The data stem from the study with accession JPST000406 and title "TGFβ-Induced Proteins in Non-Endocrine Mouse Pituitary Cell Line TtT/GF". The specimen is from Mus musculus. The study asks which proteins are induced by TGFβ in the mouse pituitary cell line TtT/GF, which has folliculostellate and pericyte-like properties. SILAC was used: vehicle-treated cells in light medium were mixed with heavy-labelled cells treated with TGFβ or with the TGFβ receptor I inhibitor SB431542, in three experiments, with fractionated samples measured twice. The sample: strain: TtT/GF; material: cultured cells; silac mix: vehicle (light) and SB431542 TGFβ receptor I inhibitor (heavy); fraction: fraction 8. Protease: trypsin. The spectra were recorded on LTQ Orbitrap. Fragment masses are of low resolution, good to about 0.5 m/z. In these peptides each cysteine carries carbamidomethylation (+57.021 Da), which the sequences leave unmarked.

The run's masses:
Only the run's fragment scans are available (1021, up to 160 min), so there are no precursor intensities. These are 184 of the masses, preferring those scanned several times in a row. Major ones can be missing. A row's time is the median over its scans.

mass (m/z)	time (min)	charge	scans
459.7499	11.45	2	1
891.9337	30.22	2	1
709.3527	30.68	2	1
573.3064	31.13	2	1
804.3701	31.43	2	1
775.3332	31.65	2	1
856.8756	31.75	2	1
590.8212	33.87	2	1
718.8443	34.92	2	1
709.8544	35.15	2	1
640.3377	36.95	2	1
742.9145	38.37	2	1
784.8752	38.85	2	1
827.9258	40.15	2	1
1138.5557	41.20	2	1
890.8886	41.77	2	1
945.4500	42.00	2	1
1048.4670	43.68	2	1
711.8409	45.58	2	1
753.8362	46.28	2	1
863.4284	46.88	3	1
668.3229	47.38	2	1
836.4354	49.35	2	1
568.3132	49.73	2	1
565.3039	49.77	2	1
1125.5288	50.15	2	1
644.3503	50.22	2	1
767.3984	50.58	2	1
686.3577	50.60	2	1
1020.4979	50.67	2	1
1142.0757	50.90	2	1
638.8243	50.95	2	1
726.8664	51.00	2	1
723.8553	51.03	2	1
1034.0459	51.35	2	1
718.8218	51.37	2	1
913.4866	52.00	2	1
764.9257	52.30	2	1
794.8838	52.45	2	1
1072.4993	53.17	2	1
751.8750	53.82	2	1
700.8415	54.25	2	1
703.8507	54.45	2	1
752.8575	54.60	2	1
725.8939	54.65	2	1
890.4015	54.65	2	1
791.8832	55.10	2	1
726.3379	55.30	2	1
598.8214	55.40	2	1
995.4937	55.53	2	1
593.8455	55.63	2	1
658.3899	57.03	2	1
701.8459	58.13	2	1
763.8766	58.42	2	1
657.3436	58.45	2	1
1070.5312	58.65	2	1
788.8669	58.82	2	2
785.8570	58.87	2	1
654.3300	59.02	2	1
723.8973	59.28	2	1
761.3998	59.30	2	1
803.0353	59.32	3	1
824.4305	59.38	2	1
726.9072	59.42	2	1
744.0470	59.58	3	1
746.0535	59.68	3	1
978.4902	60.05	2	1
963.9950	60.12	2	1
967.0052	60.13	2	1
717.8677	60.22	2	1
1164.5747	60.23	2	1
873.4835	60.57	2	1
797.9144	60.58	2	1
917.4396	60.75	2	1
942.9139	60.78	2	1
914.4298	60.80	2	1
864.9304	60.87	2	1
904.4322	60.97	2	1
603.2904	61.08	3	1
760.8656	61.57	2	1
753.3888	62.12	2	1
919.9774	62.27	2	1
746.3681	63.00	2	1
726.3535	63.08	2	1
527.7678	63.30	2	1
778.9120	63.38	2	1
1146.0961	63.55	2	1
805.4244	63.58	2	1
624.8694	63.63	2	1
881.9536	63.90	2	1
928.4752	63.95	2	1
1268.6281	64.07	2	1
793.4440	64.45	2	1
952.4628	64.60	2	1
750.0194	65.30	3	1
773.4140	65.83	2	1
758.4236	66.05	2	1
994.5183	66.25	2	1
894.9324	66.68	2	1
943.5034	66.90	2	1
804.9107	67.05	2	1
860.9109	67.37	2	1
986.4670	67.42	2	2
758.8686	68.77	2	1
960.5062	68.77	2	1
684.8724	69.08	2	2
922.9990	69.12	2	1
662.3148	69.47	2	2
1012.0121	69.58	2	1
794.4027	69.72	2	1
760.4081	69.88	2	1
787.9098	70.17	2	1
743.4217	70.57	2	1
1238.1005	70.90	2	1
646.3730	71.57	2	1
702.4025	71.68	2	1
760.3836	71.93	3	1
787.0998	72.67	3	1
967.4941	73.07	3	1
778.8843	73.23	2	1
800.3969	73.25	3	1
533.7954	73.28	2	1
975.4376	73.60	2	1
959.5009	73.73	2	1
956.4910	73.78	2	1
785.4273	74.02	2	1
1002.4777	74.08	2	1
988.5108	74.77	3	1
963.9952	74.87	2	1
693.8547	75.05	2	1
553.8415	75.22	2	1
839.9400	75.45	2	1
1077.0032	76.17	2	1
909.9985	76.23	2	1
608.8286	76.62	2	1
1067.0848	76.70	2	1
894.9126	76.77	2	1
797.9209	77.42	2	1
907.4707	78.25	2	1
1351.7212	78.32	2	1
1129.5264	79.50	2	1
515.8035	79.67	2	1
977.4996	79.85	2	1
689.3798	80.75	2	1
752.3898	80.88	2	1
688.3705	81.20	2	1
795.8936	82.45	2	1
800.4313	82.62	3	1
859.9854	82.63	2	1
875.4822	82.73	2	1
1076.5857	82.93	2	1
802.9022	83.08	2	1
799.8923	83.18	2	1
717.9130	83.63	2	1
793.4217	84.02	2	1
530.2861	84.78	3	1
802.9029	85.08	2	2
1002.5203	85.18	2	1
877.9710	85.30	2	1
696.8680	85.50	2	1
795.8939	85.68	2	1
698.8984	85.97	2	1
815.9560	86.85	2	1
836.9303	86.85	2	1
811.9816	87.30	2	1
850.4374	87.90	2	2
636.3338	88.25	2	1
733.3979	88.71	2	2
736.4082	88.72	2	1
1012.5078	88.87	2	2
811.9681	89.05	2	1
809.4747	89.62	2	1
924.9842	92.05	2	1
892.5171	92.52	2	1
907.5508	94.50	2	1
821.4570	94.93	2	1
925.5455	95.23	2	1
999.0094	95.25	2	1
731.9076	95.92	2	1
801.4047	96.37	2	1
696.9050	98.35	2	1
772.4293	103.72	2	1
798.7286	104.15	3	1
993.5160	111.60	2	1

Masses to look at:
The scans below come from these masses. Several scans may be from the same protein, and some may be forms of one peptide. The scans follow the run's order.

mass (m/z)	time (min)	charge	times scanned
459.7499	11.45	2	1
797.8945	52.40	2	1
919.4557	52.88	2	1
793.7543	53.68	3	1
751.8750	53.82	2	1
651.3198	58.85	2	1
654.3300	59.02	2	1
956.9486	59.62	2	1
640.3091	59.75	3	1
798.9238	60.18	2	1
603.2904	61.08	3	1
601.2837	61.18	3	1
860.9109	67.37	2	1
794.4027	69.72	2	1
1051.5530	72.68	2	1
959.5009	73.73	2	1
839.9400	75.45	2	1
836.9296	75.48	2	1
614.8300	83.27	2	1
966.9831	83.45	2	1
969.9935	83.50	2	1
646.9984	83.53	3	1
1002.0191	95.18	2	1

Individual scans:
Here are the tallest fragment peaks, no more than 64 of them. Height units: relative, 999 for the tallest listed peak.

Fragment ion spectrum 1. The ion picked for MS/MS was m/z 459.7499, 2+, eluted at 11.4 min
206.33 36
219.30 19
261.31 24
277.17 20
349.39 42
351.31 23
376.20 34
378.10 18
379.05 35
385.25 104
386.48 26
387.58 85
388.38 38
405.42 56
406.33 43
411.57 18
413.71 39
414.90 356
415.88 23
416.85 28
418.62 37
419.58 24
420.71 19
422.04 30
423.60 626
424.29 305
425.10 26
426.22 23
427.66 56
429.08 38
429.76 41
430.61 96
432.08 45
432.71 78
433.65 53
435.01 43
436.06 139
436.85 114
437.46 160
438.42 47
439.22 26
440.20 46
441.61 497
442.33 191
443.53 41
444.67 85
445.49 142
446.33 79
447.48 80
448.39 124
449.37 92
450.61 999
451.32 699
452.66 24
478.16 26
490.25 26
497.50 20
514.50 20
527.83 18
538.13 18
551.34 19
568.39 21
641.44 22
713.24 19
Assignment: unidentified

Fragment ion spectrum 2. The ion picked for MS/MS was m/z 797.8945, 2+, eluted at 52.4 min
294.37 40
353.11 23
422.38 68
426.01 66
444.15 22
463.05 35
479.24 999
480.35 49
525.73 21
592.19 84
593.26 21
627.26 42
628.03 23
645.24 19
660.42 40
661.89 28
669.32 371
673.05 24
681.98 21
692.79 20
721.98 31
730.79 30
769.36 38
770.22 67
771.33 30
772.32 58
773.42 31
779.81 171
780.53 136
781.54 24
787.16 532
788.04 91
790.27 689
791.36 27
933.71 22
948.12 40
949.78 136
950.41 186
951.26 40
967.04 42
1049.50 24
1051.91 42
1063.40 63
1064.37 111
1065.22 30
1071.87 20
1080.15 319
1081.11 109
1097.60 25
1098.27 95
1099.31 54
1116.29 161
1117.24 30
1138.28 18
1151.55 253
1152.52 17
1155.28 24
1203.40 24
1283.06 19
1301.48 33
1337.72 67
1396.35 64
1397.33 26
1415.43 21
Assignment: EQWSNCPTIGQIR[+6.0201]
ID confidence: almost certain, 99%
Peak assignments:
mz,ion
422.38,y3
479.24,y4
592.19,y5
790.27,y7
950.41,y8
1064.37,y9
1151.55,y10
1337.72,y11
669.32,y11^2
444.15,b3
645.24,b5
1116.29,b9
1301.48,b11
772.32,y7-H2O
426.01,b3-H2O
627.26,b5-H2O
787.16,b6-H2O
1098.27,b9-H2O
1155.28,b10-H2O
480.35,y4 isotope
593.26,y5 isotope
788.04,b6-H2O isotope
791.36,y7 isotope
951.26,y8 isotope
1065.22,y9 isotope
1117.24,b9 isotope
1152.52,y10 isotope

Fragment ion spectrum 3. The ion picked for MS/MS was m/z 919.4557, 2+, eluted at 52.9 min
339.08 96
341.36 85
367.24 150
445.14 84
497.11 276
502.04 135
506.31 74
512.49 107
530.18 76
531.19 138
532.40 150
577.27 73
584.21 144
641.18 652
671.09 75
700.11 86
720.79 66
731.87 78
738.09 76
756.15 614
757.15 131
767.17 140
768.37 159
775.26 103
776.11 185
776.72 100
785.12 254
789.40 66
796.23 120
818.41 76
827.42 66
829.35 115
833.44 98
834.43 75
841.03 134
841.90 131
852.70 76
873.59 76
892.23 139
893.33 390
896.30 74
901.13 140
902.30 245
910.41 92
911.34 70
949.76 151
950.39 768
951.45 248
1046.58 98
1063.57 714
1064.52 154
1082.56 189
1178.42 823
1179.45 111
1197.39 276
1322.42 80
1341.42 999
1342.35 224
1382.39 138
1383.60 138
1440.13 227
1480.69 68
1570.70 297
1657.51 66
Assignment: GVIQVYDLGHDGQGMSR[+6.0201]
ID confidence: almost certain, 99%
Peak assignments:
mz,ion
584.21,y5
641.18,y6
756.15,y7
893.33,y8
950.39,y9
1063.57,y10
532.40,y10^2
1178.42,y11
1341.42,y12
671.09,y12^2
720.79,y13^2
785.12,y14^2
497.11,b5
775.26,b7
1082.56,b10
1197.39,b11
1382.39,b13
1570.70,b15
1657.51,b16
829.35,b16^2
738.09,y7-H2O
910.41,prec-H2O^2
757.15,y7 isotope
951.45,y9 isotope
1342.35,y12 isotope

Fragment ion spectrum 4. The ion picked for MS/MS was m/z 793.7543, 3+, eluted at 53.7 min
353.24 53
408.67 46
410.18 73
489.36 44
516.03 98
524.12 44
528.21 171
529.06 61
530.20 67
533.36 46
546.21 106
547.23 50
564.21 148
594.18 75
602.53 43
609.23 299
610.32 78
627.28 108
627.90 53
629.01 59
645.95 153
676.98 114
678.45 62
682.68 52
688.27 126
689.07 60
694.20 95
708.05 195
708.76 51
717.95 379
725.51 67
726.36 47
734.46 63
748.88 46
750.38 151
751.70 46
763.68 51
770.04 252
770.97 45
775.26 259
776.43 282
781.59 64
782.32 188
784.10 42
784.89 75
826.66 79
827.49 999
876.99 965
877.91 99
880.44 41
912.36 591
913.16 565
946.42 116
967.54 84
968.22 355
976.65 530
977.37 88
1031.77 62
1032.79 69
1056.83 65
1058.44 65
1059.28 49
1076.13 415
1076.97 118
Assignment: EVAQQAVDADVHAVGVSTLAAGHK[+6.0201]
ID confidence: highly likely, 90%
Peak assignments:
mz,ion
489.36,y5
946.42,y10
676.98,y14^2
734.46,y15^2
770.04,y16^2
827.49,y17^2
876.99,y18^2
976.65,y20^2
694.20,y21^3
1076.13,y22^2
967.54,y20-H2O^2
410.18,b4-H2O
609.23,b6-H2O
528.21,a5
627.28,b6 or y13^2
912.36,b9 or y19^2
610.32,b6-H2O isotope

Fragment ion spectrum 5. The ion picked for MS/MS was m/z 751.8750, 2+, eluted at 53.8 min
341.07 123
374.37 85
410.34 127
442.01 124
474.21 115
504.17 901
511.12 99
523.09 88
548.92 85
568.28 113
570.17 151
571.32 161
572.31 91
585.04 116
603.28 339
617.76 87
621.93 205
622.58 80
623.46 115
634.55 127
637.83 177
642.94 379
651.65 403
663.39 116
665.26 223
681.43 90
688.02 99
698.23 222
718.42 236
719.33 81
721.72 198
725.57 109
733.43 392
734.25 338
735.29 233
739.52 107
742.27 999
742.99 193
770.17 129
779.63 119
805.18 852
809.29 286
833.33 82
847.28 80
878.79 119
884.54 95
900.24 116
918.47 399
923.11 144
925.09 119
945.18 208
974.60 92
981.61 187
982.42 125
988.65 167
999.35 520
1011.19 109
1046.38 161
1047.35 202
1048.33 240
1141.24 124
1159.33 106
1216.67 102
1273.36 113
Assignment: SLQQQLSDVCYR[+6.0201]
ID confidence: almost certain, 99%
Peak assignments:
mz,ion
504.17,y3
603.28,y4
718.42,y5
805.18,y6
918.47,y7
1046.38,y8
651.65,y10^2
698.23,b6
900.24,b8
999.35,b9
1159.33,b10
642.94,y10-H2O^2
568.28,b5-NH3
742.99,prec-H2O^2
719.33,y5 isotope

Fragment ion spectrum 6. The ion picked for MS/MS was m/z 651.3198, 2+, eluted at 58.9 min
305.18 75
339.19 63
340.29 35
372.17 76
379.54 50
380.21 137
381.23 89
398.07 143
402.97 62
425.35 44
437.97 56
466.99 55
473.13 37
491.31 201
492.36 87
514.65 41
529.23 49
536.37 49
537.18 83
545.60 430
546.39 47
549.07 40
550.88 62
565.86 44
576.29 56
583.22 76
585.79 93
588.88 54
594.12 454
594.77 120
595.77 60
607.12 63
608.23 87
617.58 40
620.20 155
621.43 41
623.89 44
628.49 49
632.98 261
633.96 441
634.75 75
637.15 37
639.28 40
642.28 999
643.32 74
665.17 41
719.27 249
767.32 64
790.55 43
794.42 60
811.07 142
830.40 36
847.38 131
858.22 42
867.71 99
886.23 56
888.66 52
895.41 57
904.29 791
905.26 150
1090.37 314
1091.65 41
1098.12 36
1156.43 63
Assignment: NPWGQVEWTGK
ID confidence: almost certain, 99%
Peak assignments:
mz,ion
305.18,y3
491.31,y4
620.20,y5
719.27,y6
847.38,y7
904.29,y8
1090.37,y9
545.60,y9^2
594.12,y10^2
398.07,b3
583.22,b5
811.07,b7
473.13,y4-H2O
830.40,y7-NH3
380.21,b3-H2O
437.97,b4-NH3
665.17,b6-NH3
642.28,prec-H2O^2
492.36,y4 isotope
905.26,y8 isotope

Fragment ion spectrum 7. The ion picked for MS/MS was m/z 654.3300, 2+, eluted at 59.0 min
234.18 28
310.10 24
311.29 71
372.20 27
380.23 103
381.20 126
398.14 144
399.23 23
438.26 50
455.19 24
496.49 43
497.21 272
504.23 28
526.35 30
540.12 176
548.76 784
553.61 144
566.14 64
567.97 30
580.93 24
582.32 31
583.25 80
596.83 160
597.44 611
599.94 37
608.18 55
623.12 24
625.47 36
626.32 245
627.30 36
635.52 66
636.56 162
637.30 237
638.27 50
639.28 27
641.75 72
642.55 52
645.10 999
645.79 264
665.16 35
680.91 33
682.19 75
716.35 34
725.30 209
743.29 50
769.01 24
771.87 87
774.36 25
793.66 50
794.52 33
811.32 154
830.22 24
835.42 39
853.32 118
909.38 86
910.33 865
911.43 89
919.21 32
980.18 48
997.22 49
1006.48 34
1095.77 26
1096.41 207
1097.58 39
Relative to scan 6, this peptide measures about 6.02 Da heavier. The peaks in common include scan 6's b3, b5 and b7. Moved by the same mass: scan 6's y3 to 311.29, y4 to 497.21, y5 to 626.32, y6 to 725.30, y7 to 853.32.
Assignment: NPWGQVEWTGK[+6.0201]
ID confidence: almost certain, 99%
Peak assignments:
mz,ion
311.29,y3
497.21,y4
626.32,y5
725.30,y6
853.32,y7
910.33,y8
1096.41,y9
548.76,y9^2
597.44,y10^2
398.14,b3
455.19,b4
583.25,b5
682.19,b6
811.32,b7
608.18,y5-H2O
835.42,y7-H2O
380.23,b3-H2O
381.20,b3-NH3
438.26,b4-NH3
566.14,b5-NH3
665.16,b6-NH3
645.10,prec-H2O^2
399.23,b3 isotope
627.30,y5 isotope
911.43,y8 isotope
1097.58,y9 isotope

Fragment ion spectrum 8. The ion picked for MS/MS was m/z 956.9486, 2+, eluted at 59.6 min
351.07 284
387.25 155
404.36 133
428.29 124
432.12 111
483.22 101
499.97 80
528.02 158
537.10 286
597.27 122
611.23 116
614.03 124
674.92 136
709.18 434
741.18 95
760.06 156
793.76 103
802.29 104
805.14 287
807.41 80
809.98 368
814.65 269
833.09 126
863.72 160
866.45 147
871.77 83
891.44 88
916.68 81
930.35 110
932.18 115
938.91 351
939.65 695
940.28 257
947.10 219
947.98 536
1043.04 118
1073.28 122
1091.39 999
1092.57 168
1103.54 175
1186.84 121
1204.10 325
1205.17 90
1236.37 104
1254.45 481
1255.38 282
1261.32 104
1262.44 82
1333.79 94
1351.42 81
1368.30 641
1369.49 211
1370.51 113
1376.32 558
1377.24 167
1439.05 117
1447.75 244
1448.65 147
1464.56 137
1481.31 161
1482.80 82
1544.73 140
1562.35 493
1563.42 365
Assignment: IGNFLNYGSHTGDADGFK
ID confidence: almost certain, 99%
Peak assignments:
mz,ion
351.07,y3
537.10,y5
709.18,y7
809.98,y8
947.10,y9
1091.39,y11
1254.45,y12
1368.30,y13
1481.31,y14
741.18,y14^2
814.65,y15^2
871.77,y16^2
432.12,b4
1204.10,b11
1261.32,b12
1376.32,b13
1562.35,b15
1073.28,y11-H2O
1236.37,y12-H2O
1351.42,y13-NH3
528.02,b5-NH3
805.14,b7-NH3
947.98,prec-H2O^2
1092.57,y11 isotope
1205.17,b11 isotope
1255.38,y12 isotope
1262.44,b12 isotope
1369.49,y13 isotope
1377.24,b13 isotope
1563.42,b15 isotope

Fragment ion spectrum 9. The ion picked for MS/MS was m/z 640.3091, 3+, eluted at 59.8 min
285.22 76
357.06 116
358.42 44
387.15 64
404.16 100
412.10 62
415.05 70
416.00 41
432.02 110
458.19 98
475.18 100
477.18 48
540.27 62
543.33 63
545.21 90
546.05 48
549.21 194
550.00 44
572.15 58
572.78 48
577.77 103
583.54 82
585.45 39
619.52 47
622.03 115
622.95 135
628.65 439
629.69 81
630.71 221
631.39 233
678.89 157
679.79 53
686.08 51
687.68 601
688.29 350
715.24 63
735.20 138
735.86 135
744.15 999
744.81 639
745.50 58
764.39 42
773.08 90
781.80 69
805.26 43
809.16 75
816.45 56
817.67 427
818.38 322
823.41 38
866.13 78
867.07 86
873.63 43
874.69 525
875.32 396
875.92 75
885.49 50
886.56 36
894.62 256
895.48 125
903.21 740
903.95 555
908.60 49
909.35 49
Compared with scan 8, this peptide measures about 6.02 Da heavier. Moved by the same mass, divided by the ion's charge: that scan's y3 to 357.06, y5 to 543.33, y8 to 816.45, y14^2 to 744.15, y15^2 to 817.67.
Assignment: IGNFLNYGSHTGDADGFK[+6.0201]
ID confidence: almost certain, 99%
Peak assignments:
mz,ion
357.06,y3
543.33,y5
816.45,y8
477.18,y9^2
549.21,y11^2
630.71,y12^2
687.68,y13^2
744.15,y14^2
817.67,y15^2
875.32,y16^2
903.21,y17^2
285.22,b3
545.21,b5
781.80,b15^2
678.89,y13-H2O^2
894.62,y17-H2O^2
773.08,b15-H2O^2
404.16,a4

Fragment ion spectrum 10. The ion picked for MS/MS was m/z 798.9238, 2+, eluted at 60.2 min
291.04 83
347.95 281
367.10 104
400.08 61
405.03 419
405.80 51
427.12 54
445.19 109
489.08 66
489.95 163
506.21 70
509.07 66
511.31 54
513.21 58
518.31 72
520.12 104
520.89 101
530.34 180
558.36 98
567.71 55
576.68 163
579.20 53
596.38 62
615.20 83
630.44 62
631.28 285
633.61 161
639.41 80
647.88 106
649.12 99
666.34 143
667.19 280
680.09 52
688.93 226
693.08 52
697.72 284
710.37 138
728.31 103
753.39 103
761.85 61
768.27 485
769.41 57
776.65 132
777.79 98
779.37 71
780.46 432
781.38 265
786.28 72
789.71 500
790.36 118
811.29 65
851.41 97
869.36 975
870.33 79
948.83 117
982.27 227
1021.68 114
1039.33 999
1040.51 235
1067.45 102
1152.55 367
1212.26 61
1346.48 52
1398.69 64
Assignment: SDELLGLTHTYSVR[+6.0201]
ID confidence: almost certain, 99%
Peak assignments:
mz,ion
367.10,y3
631.28,y5
768.27,y6
869.36,y7
1039.33,y9
520.12,y9^2
1152.55,y10
576.68,y10^2
633.61,y11^2
697.72,y12^2
445.19,b4
558.36,b5
615.20,b6
728.31,b7
1067.45,b10
513.21,y4-NH3
851.41,y7-H2O
511.31,y9-H2O^2
567.71,y10-H2O^2
688.93,y12-H2O^2
427.12,b4-H2O
710.37,b7-H2O
811.29,b8-H2O
1398.69,b13-H2O
530.34,y4 or a5
789.71,prec-H2O^2
769.41,y6 isotope
870.33,y7 isotope
1040.51,y9 isotope

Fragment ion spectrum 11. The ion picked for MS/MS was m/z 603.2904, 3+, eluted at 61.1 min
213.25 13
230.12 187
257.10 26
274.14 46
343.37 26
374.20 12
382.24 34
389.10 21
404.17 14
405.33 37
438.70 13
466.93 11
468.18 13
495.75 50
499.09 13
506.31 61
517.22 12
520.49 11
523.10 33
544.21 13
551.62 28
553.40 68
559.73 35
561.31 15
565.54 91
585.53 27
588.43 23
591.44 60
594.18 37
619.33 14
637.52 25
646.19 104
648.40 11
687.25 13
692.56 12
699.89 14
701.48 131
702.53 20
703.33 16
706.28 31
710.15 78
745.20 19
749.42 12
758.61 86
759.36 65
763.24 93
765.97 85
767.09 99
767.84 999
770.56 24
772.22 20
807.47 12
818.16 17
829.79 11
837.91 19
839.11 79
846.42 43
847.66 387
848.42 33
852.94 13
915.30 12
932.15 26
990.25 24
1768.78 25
Assignment: ICDQWDNLGSLTHSR[+6.0201]
ID confidence: almost certain, 99%
Peak assignments:
mz,ion
405.33,y3
506.31,y4
706.28,y6
763.24,y7
382.24,y7^2
495.75,y9^2
553.40,y10^2
646.19,y11^2
767.84,y13^2
847.66,y14^2
565.54,y14^3
274.14,b2
389.10,b3
523.10,b8^2
551.62,b9^2
637.52,y11-H2O^2
701.48,y12-H2O^2
839.11,y14-H2O^2

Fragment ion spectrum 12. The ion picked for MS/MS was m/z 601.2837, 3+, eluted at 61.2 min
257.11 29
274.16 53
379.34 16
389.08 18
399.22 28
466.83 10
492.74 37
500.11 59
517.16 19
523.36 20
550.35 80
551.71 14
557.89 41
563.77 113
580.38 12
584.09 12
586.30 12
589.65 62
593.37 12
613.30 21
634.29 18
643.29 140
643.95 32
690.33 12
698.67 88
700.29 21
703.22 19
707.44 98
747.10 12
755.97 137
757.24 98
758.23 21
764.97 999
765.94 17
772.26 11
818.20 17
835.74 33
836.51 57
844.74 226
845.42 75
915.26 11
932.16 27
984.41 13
Relative to scan 11, this peptide measures about 6.02 Da lighter. Shared peaks include scan 11's b2. Moved by the same mass, divided by the ion's charge: that scan's y3 to 399.22, y6 to 700.29, y7 to 757.24, y9^2 to 492.74, y10^2 to 550.35.
Assignment: ICDQWDNLGSLTHSR
ID confidence: almost certain, 99%
Peak assignments:
mz,ion
399.22,y3
613.30,y5
700.29,y6
757.24,y7
492.74,y9^2
550.35,y10^2
643.29,y11^2
707.44,y12^2
764.97,y13^2
844.74,y14^2
563.77,y14^3
274.16,b2
932.16,b7
755.97,y13-H2O^2
698.67,y12-H2O^2 or y12-NH3^2
758.23,y7 isotope

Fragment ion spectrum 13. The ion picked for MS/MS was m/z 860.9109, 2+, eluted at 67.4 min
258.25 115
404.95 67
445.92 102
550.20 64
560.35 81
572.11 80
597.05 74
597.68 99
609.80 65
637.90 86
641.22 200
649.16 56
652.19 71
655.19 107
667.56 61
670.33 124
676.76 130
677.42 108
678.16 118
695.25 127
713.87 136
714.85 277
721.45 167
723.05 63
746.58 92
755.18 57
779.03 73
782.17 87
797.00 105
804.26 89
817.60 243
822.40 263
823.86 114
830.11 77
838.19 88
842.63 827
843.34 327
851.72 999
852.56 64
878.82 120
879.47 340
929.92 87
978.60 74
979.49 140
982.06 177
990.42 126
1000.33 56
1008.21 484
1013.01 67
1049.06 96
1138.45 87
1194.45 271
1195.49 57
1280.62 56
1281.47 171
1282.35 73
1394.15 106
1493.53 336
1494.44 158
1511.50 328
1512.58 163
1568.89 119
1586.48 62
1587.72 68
Assignment: EYFSWEGTFQHVGK[+6.0201]
ID confidence: almost certain, 99%
Peak assignments:
mz,ion
721.45,y6
822.40,y7
879.47,y8
1008.21,y9
1194.45,y10
597.68,y10^2
1281.47,y11
641.22,y11^2
714.85,y12^2
842.63,b6
1000.33,b8
1511.50,b12
990.42,y9-H2O
695.25,b5-H2O
1493.53,b12-H2O
851.72,prec-H2O^2
1195.49,y10 isotope
1282.35,y11 isotope
1494.44,b12-H2O isotope
1512.58,b12 isotope

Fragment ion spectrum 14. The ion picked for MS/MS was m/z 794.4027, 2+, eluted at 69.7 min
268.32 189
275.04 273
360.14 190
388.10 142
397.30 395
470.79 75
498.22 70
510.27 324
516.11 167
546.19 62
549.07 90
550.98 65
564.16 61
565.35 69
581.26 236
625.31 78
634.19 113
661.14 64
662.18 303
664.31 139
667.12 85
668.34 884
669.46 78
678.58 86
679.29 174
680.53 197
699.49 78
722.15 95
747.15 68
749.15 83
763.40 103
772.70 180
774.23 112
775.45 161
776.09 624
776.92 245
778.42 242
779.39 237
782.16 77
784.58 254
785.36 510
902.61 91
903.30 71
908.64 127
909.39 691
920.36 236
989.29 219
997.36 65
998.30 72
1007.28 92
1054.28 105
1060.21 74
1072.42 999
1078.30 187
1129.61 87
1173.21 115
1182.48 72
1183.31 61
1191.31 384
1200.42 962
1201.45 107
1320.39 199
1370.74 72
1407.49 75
Assignment: CGGIQYLQSAIESR[+6.0201]
ID confidence: almost certain, 99%
Peak assignments:
mz,ion
268.32,y2
397.30,y3
510.27,y4
581.26,y5
668.34,y6
909.39,y8
1072.42,y9
1200.42,y10
1370.74,y12
275.04,b3
388.10,b4
516.11,b5
679.29,b6
920.36,b8
1007.28,b9
1078.30,b10
1191.31,b11
1320.39,b12
1407.49,b13
564.16,y5-NH3
778.42,y7-H2O
1182.48,y10-H2O
498.22,b5-H2O
661.14,b6-H2O
662.18,b6-NH3
774.23,b7-H2O
903.30,b8-NH3
989.29,b9-H2O
360.14,a4
785.36,prec-H2O^2
669.46,y6 isotope
1183.31,y10-H2O isotope
1201.45,y10 isotope

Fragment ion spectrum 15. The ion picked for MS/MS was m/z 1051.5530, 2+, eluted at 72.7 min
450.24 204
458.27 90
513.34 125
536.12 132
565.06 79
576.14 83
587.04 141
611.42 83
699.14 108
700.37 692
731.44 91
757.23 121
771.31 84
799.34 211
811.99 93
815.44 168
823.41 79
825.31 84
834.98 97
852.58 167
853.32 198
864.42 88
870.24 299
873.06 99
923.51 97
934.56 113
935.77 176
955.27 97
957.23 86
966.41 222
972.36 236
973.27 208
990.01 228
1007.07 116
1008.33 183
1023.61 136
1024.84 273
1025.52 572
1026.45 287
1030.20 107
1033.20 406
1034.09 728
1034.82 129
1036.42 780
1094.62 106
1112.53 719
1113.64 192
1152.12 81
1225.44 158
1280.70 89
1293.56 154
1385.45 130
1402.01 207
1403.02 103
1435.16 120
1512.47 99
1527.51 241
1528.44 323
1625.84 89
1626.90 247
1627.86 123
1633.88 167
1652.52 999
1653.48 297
Assignment: TMNDLSSQLSPLDLHPSLK[+6.0201]
ID confidence: almost certain, 99%
Peak assignments:
mz,ion
450.24,y4
700.37,y6
815.44,y7
1025.52,y9
513.34,y9^2
1112.53,y10
1652.52,b15
972.36,b9-H2O
1385.45,b13-NH3
1026.45,y9 isotope
1113.64,y10 isotope
1653.48,b15 isotope

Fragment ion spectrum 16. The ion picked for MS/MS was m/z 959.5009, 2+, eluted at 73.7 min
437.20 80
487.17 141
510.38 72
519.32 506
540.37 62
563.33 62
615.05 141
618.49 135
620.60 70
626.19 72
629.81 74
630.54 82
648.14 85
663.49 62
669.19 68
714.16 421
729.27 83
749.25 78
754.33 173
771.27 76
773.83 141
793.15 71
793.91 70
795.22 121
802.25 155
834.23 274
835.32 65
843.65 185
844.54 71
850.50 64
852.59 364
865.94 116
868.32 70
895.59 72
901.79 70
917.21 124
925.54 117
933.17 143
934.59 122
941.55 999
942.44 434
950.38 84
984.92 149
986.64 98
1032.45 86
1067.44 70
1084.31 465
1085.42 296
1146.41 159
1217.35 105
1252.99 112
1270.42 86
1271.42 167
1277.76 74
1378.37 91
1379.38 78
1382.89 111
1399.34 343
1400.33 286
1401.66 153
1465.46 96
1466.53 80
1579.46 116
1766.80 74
Assignment: DVTHSTMNVVWEPVLGK[+6.0201]
ID confidence: almost certain, 99%
Peak assignments:
mz,ion
519.32,y5
648.14,y6
834.23,y7
933.17,y8
1032.45,y9
1146.41,y10
1378.37,y12
1465.46,y13
802.25,y14^2
852.59,y15^2
901.79,y16^2
1084.31,b10
1270.42,b11
1399.34,b12
868.32,b8-H2O
1067.44,b10-NH3
950.38,prec-H2O^2
835.32,y7 isotope
1085.42,b10 isotope
1379.38,y12 isotope
1400.33,b12 isotope
1466.53,y13 isotope

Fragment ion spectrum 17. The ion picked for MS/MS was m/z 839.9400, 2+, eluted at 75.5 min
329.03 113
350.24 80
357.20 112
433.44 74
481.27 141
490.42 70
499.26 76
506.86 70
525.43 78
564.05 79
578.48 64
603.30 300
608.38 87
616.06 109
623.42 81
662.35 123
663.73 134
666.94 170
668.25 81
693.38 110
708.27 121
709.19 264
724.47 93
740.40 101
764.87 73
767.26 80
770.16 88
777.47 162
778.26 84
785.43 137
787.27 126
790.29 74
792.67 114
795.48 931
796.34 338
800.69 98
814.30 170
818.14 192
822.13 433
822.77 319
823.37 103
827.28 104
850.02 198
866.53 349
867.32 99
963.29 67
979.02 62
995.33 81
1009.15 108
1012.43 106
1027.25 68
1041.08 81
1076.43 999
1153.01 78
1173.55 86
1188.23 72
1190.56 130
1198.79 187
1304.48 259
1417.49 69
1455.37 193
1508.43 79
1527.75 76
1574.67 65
Assignment: NFINNPLAQADWAAK[+6.0201]
ID confidence: almost certain, 99%
Peak assignments:
mz,ion
481.27,y4
795.48,y7
866.53,y8
490.42,y9^2
1076.43,y10
1190.56,y11
1304.48,y12
603.30,b5
1012.43,b9
1198.79,b11
1173.55,y11-NH3
357.20,b3-H2O
995.33,b9-NH3
785.43,a7
796.34,y7 isotope

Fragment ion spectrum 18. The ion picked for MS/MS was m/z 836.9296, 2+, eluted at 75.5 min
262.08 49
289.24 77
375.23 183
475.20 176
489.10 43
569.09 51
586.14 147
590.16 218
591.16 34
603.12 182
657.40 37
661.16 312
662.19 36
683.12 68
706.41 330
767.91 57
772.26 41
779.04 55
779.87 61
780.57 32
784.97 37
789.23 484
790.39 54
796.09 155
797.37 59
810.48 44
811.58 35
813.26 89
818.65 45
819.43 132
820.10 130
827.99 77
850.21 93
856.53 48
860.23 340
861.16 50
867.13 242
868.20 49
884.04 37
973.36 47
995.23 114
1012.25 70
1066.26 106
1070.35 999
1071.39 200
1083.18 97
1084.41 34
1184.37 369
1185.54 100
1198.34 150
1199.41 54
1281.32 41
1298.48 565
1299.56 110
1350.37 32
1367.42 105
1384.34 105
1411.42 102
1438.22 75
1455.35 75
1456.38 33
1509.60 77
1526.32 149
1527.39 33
Relative to scan 17, this peptide measures about 6.02 Da lighter. The peaks in common include scan 17's b5, b9 and b11. Shifted by that mass: scan 17's y4 to 475.20, y7 to 789.23, y8 to 860.23, y10 to 1070.35, y11 to 1184.37.
Assignment: NFINNPLAQADWAAK
ID confidence: almost certain, 99%
Peak assignments:
mz,ion
289.24,y3
475.20,y4
590.16,y5
661.16,y6
789.23,y7
860.23,y8
973.36,y9
1070.35,y10
1184.37,y11
1298.48,y12
1411.42,y13
706.41,y13^2
779.87,y14^2
262.08,b2
375.23,b3
489.10,b4
603.12,b5
813.26,b7
1012.25,b9
1083.18,b10
1198.34,b11
1384.34,b12
1455.35,b13
1526.32,b14
772.26,y7-NH3
1281.32,y12-NH3
586.14,b5-NH3
683.12,b6-NH3
796.09,b7-NH3
867.13,b8-NH3
995.23,b9-NH3
1066.26,b10-NH3
1367.42,b12-NH3
1509.60,b14-NH3
827.99,prec-H2O^2
591.16,y5 isotope
662.19,y6 isotope
790.39,y7 isotope
861.16,y8 isotope
868.20,b8-NH3 isotope
1071.39,y10 isotope
1185.54,y11 isotope
1199.41,b11 isotope
1299.56,y12 isotope
1456.38,b13 isotope
1527.39,b14 isotope

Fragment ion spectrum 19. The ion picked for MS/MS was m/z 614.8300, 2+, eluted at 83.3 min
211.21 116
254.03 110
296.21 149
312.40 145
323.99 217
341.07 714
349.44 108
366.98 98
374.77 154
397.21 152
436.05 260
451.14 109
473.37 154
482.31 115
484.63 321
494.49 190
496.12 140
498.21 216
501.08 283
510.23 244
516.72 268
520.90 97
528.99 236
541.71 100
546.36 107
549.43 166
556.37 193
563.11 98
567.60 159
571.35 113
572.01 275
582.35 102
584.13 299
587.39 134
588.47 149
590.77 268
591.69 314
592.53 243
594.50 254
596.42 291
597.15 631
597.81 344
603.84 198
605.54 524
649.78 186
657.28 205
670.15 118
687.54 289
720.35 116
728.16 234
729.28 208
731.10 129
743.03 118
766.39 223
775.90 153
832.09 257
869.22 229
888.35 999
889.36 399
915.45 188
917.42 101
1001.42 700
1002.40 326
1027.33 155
Assignment: NLICAFLTDR[+6.0201]
ID confidence: almost certain, 99%
Peak assignments:
mz,ion
296.21,y2
397.21,y3
510.23,y4
657.28,y5
728.16,y6
888.35,y7
1001.42,y8
341.07,b3
501.08,b4
572.01,b5
323.99,b3-NH3
605.54,prec-H2O^2
889.36,y7 isotope
1002.40,y8 isotope

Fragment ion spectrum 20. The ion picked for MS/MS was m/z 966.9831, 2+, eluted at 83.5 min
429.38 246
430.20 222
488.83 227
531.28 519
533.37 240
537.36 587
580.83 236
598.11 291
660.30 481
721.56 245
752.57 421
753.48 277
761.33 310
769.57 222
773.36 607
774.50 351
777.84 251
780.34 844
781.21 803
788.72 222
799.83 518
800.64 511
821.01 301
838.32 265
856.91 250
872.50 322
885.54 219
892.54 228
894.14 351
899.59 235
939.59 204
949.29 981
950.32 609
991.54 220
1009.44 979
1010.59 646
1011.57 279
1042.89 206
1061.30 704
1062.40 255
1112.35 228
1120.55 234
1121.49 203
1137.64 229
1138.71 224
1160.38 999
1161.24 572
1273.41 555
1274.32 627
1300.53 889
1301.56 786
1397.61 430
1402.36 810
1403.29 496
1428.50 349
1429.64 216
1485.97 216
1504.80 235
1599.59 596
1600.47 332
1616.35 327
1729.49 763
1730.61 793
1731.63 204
Assignment: GSNDMQYQHVIETLIGK
ID confidence: almost certain, 99%
Peak assignments:
mz,ion
430.20,y4
531.28,y5
660.30,y6
773.36,y7
872.50,y8
1009.44,y9
1137.64,y10
1300.53,y11
1428.50,y12
780.34,y13^2
838.32,y14^2
1061.30,b9
1160.38,b10
580.83,b10^2
1273.41,b11
1402.36,b12
991.54,y9-H2O
1120.55,y10-NH3
1599.59,b14-NH3
774.50,y7 isotope
1010.59,y9 isotope
1062.40,b9 isotope
1121.49,y10-NH3 isotope
1161.24,b10 isotope
1301.56,y11 isotope
1403.29,b12 isotope
1429.64,y12 isotope
1600.47,b14-NH3 isotope

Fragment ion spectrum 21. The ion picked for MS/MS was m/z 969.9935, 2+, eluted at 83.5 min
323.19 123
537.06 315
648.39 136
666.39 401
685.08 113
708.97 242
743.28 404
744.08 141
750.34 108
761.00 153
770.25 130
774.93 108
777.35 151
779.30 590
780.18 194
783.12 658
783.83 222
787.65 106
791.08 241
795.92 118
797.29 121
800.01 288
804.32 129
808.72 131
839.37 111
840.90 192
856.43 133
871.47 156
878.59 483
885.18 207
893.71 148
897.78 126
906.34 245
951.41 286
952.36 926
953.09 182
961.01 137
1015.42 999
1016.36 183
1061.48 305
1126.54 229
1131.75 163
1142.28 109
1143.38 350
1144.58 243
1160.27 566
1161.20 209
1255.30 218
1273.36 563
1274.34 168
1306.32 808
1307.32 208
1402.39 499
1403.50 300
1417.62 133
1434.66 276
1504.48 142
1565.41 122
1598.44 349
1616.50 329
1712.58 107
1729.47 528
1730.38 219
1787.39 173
Compared with scan 20, this peptide measures about 6.02 Da heavier. Recurring here: that scan's b10, b11 and b12. Moved by the same mass: scan 20's y5 to 537.06, y6 to 666.39, y7 to 779.30, y8 to 878.59, y9 to 1015.42.
Assignment: GSNDMQYQHVIETLIGK[+6.0201]
ID confidence: almost certain, 99%
Peak assignments:
mz,ion
323.19,y3
537.06,y5
666.39,y6
779.30,y7
878.59,y8
1015.42,y9
1143.38,y10
1306.32,y11
1434.66,y12
1565.41,y13
783.12,y13^2
840.90,y14^2
897.78,y15^2
795.92,b7
1160.27,b10
1273.36,b11
1402.39,b12
1616.50,b14
808.72,b14^2
1729.47,b15
893.71,b16^2
1126.54,y10-NH3
1417.62,y12-NH3
1142.28,b10-H2O
1255.30,b11-H2O
1598.44,b14-H2O
1712.58,b15-NH3
961.01,prec-H2O^2
780.18,y7 isotope
1016.36,y9 isotope
1144.58,y10 isotope
1161.20,b10 isotope
1274.34,b11 isotope
1307.32,y11 isotope
1403.50,b12 isotope
1730.38,b15 isotope

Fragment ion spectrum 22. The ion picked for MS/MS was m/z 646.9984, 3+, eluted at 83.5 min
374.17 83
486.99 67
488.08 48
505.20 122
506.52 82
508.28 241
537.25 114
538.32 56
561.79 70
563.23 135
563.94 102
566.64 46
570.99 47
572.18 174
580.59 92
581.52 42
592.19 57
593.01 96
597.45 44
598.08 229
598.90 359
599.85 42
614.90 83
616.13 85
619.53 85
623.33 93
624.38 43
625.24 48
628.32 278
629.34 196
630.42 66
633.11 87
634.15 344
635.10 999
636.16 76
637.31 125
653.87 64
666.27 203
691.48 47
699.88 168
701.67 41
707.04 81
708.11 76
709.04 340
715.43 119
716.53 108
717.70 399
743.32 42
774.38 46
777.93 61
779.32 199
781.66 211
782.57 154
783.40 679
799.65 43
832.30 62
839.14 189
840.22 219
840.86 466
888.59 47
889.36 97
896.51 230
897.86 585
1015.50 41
Same neutral mass as scan 21, at another charge and at about the same time. Recurring here: scan 21's y5, y6, y7, y9, y13^2, y14^2 and y15^2.
Assignment: GSNDMQYQHVIETLIGK[+6.0201]
ID confidence: almost certain, 99%
Peak assignments:
mz,ion
537.25,y5
666.27,y6
779.32,y7
1015.50,y9
508.28,y9^2
653.87,y11^2
717.70,y12^2
783.40,y13^2
840.86,y14^2
897.86,y15^2
598.90,y15^3
374.17,b4
505.20,b5
633.11,b6
580.59,b10^2
637.31,b11^2
701.67,b12^2
486.99,b5-H2O
616.13,b6-NH3
628.32,b11-H2O^2 or y16^3

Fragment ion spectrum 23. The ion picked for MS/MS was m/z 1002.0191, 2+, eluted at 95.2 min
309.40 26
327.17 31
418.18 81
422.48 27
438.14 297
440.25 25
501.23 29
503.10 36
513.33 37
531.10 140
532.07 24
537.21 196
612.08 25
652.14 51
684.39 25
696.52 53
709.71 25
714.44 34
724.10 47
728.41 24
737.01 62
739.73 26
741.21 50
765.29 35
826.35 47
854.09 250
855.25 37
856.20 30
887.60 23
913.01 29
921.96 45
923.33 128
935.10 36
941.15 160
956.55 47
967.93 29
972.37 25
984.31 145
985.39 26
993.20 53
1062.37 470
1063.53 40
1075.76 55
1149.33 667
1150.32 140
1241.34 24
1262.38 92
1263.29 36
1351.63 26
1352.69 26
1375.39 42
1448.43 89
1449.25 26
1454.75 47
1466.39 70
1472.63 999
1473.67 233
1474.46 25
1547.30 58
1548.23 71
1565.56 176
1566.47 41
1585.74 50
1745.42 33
Assignment: CPCLPLLSPSLLDVPCR[+6.0201]
ID confidence: almost certain, 99%
Peak assignments:
mz,ion
438.14,y3
537.21,y4
652.14,y5
765.29,y6
1062.37,y9
1149.33,y10
1262.38,y11
1472.63,y13
1585.74,y14
921.96,y16^2
418.18,b3
531.10,b4
741.21,b6
854.09,b7
941.15,b8
1351.63,b12
1466.39,b13
1565.56,b14
1454.75,y13-H2O
923.33,b8-H2O
1448.43,b13-H2O
503.10,a4
826.35,a7
532.07,b4 isotope
855.25,b7 isotope
1063.53,y9 isotope
1150.32,y10 isotope
1263.29,y11 isotope
1352.69,b12 isotope
1449.25,b13-H2O isotope
1473.67,y13 isotope
1566.47,b14 isotope

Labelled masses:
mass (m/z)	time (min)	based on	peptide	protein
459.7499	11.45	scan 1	unlabelled	-
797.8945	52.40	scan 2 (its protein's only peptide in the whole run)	EQWSNCPTIGQIR[+6.0201]	Ctsb (rests on one peptide)
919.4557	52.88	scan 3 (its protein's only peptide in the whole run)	GVIQVYDLGHDGQGMSR[+6.0201]	Nup155 (rests on one peptide)
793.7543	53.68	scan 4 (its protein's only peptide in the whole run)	EVAQQAVDADVHAVGVSTLAAGHK[+6.0201]	Mmut (rests on one peptide)
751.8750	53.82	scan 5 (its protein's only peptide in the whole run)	SLQQQLSDVCYR[+6.0201]	Sestd1 (rests on one peptide)
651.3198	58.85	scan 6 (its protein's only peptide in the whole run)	NPWGQVEWTGK	Capn2 (rests on one peptide)
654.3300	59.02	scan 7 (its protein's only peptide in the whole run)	NPWGQVEWTGK[+6.0201]	Capn2 (rests on one peptide)
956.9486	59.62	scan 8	IGNFLNYGSHTGDADGFK	Inf2
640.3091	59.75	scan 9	IGNFLNYGSHTGDADGFK[+6.0201]	Inf2
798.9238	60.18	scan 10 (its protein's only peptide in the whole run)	SDELLGLTHTYSVR[+6.0201]	Tm9sf1 (rests on one peptide)
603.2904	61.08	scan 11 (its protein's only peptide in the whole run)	ICDQWDNLGSLTHSR[+6.0201]	Actn4 (rests on one peptide)
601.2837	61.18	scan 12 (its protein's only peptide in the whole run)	ICDQWDNLGSLTHSR	Actn4 (rests on one peptide)
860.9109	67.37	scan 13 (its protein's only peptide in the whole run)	EYFSWEGTFQHVGK[+6.0201]	Eef1g (rests on one peptide)
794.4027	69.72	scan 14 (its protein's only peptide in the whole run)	CGGIQYLQSAIESR[+6.0201]	Myo6 (rests on one peptide)
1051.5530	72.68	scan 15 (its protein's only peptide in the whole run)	TMNDLSSQLSPLDLHPSLK[+6.0201]	Utrn (rests on one peptide)
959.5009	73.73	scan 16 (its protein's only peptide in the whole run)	DVTHSTMNVVWEPVLGK[+6.0201]	Col12a1 (rests on one peptide)
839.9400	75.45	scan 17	NFINNPLAQADWAAK[+6.0201]	Myh9
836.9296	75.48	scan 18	NFINNPLAQADWAAK	Myh9
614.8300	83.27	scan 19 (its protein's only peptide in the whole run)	NLICAFLTDR[+6.0201]	Rock1 (or a close relative) (rests on one peptide)
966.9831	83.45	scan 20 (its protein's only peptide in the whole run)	GSNDMQYQHVIETLIGK	Cct5 (rests on one peptide)
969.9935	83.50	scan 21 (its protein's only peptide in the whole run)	GSNDMQYQHVIETLIGK[+6.0201]	Cct5 (rests on one peptide)
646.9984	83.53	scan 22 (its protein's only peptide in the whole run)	GSNDMQYQHVIETLIGK[+6.0201]	Cct5 (rests on one peptide)
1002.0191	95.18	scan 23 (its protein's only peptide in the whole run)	CPCLPLLSPSLLDVPCR[+6.0201]	Agl (rests on one peptide)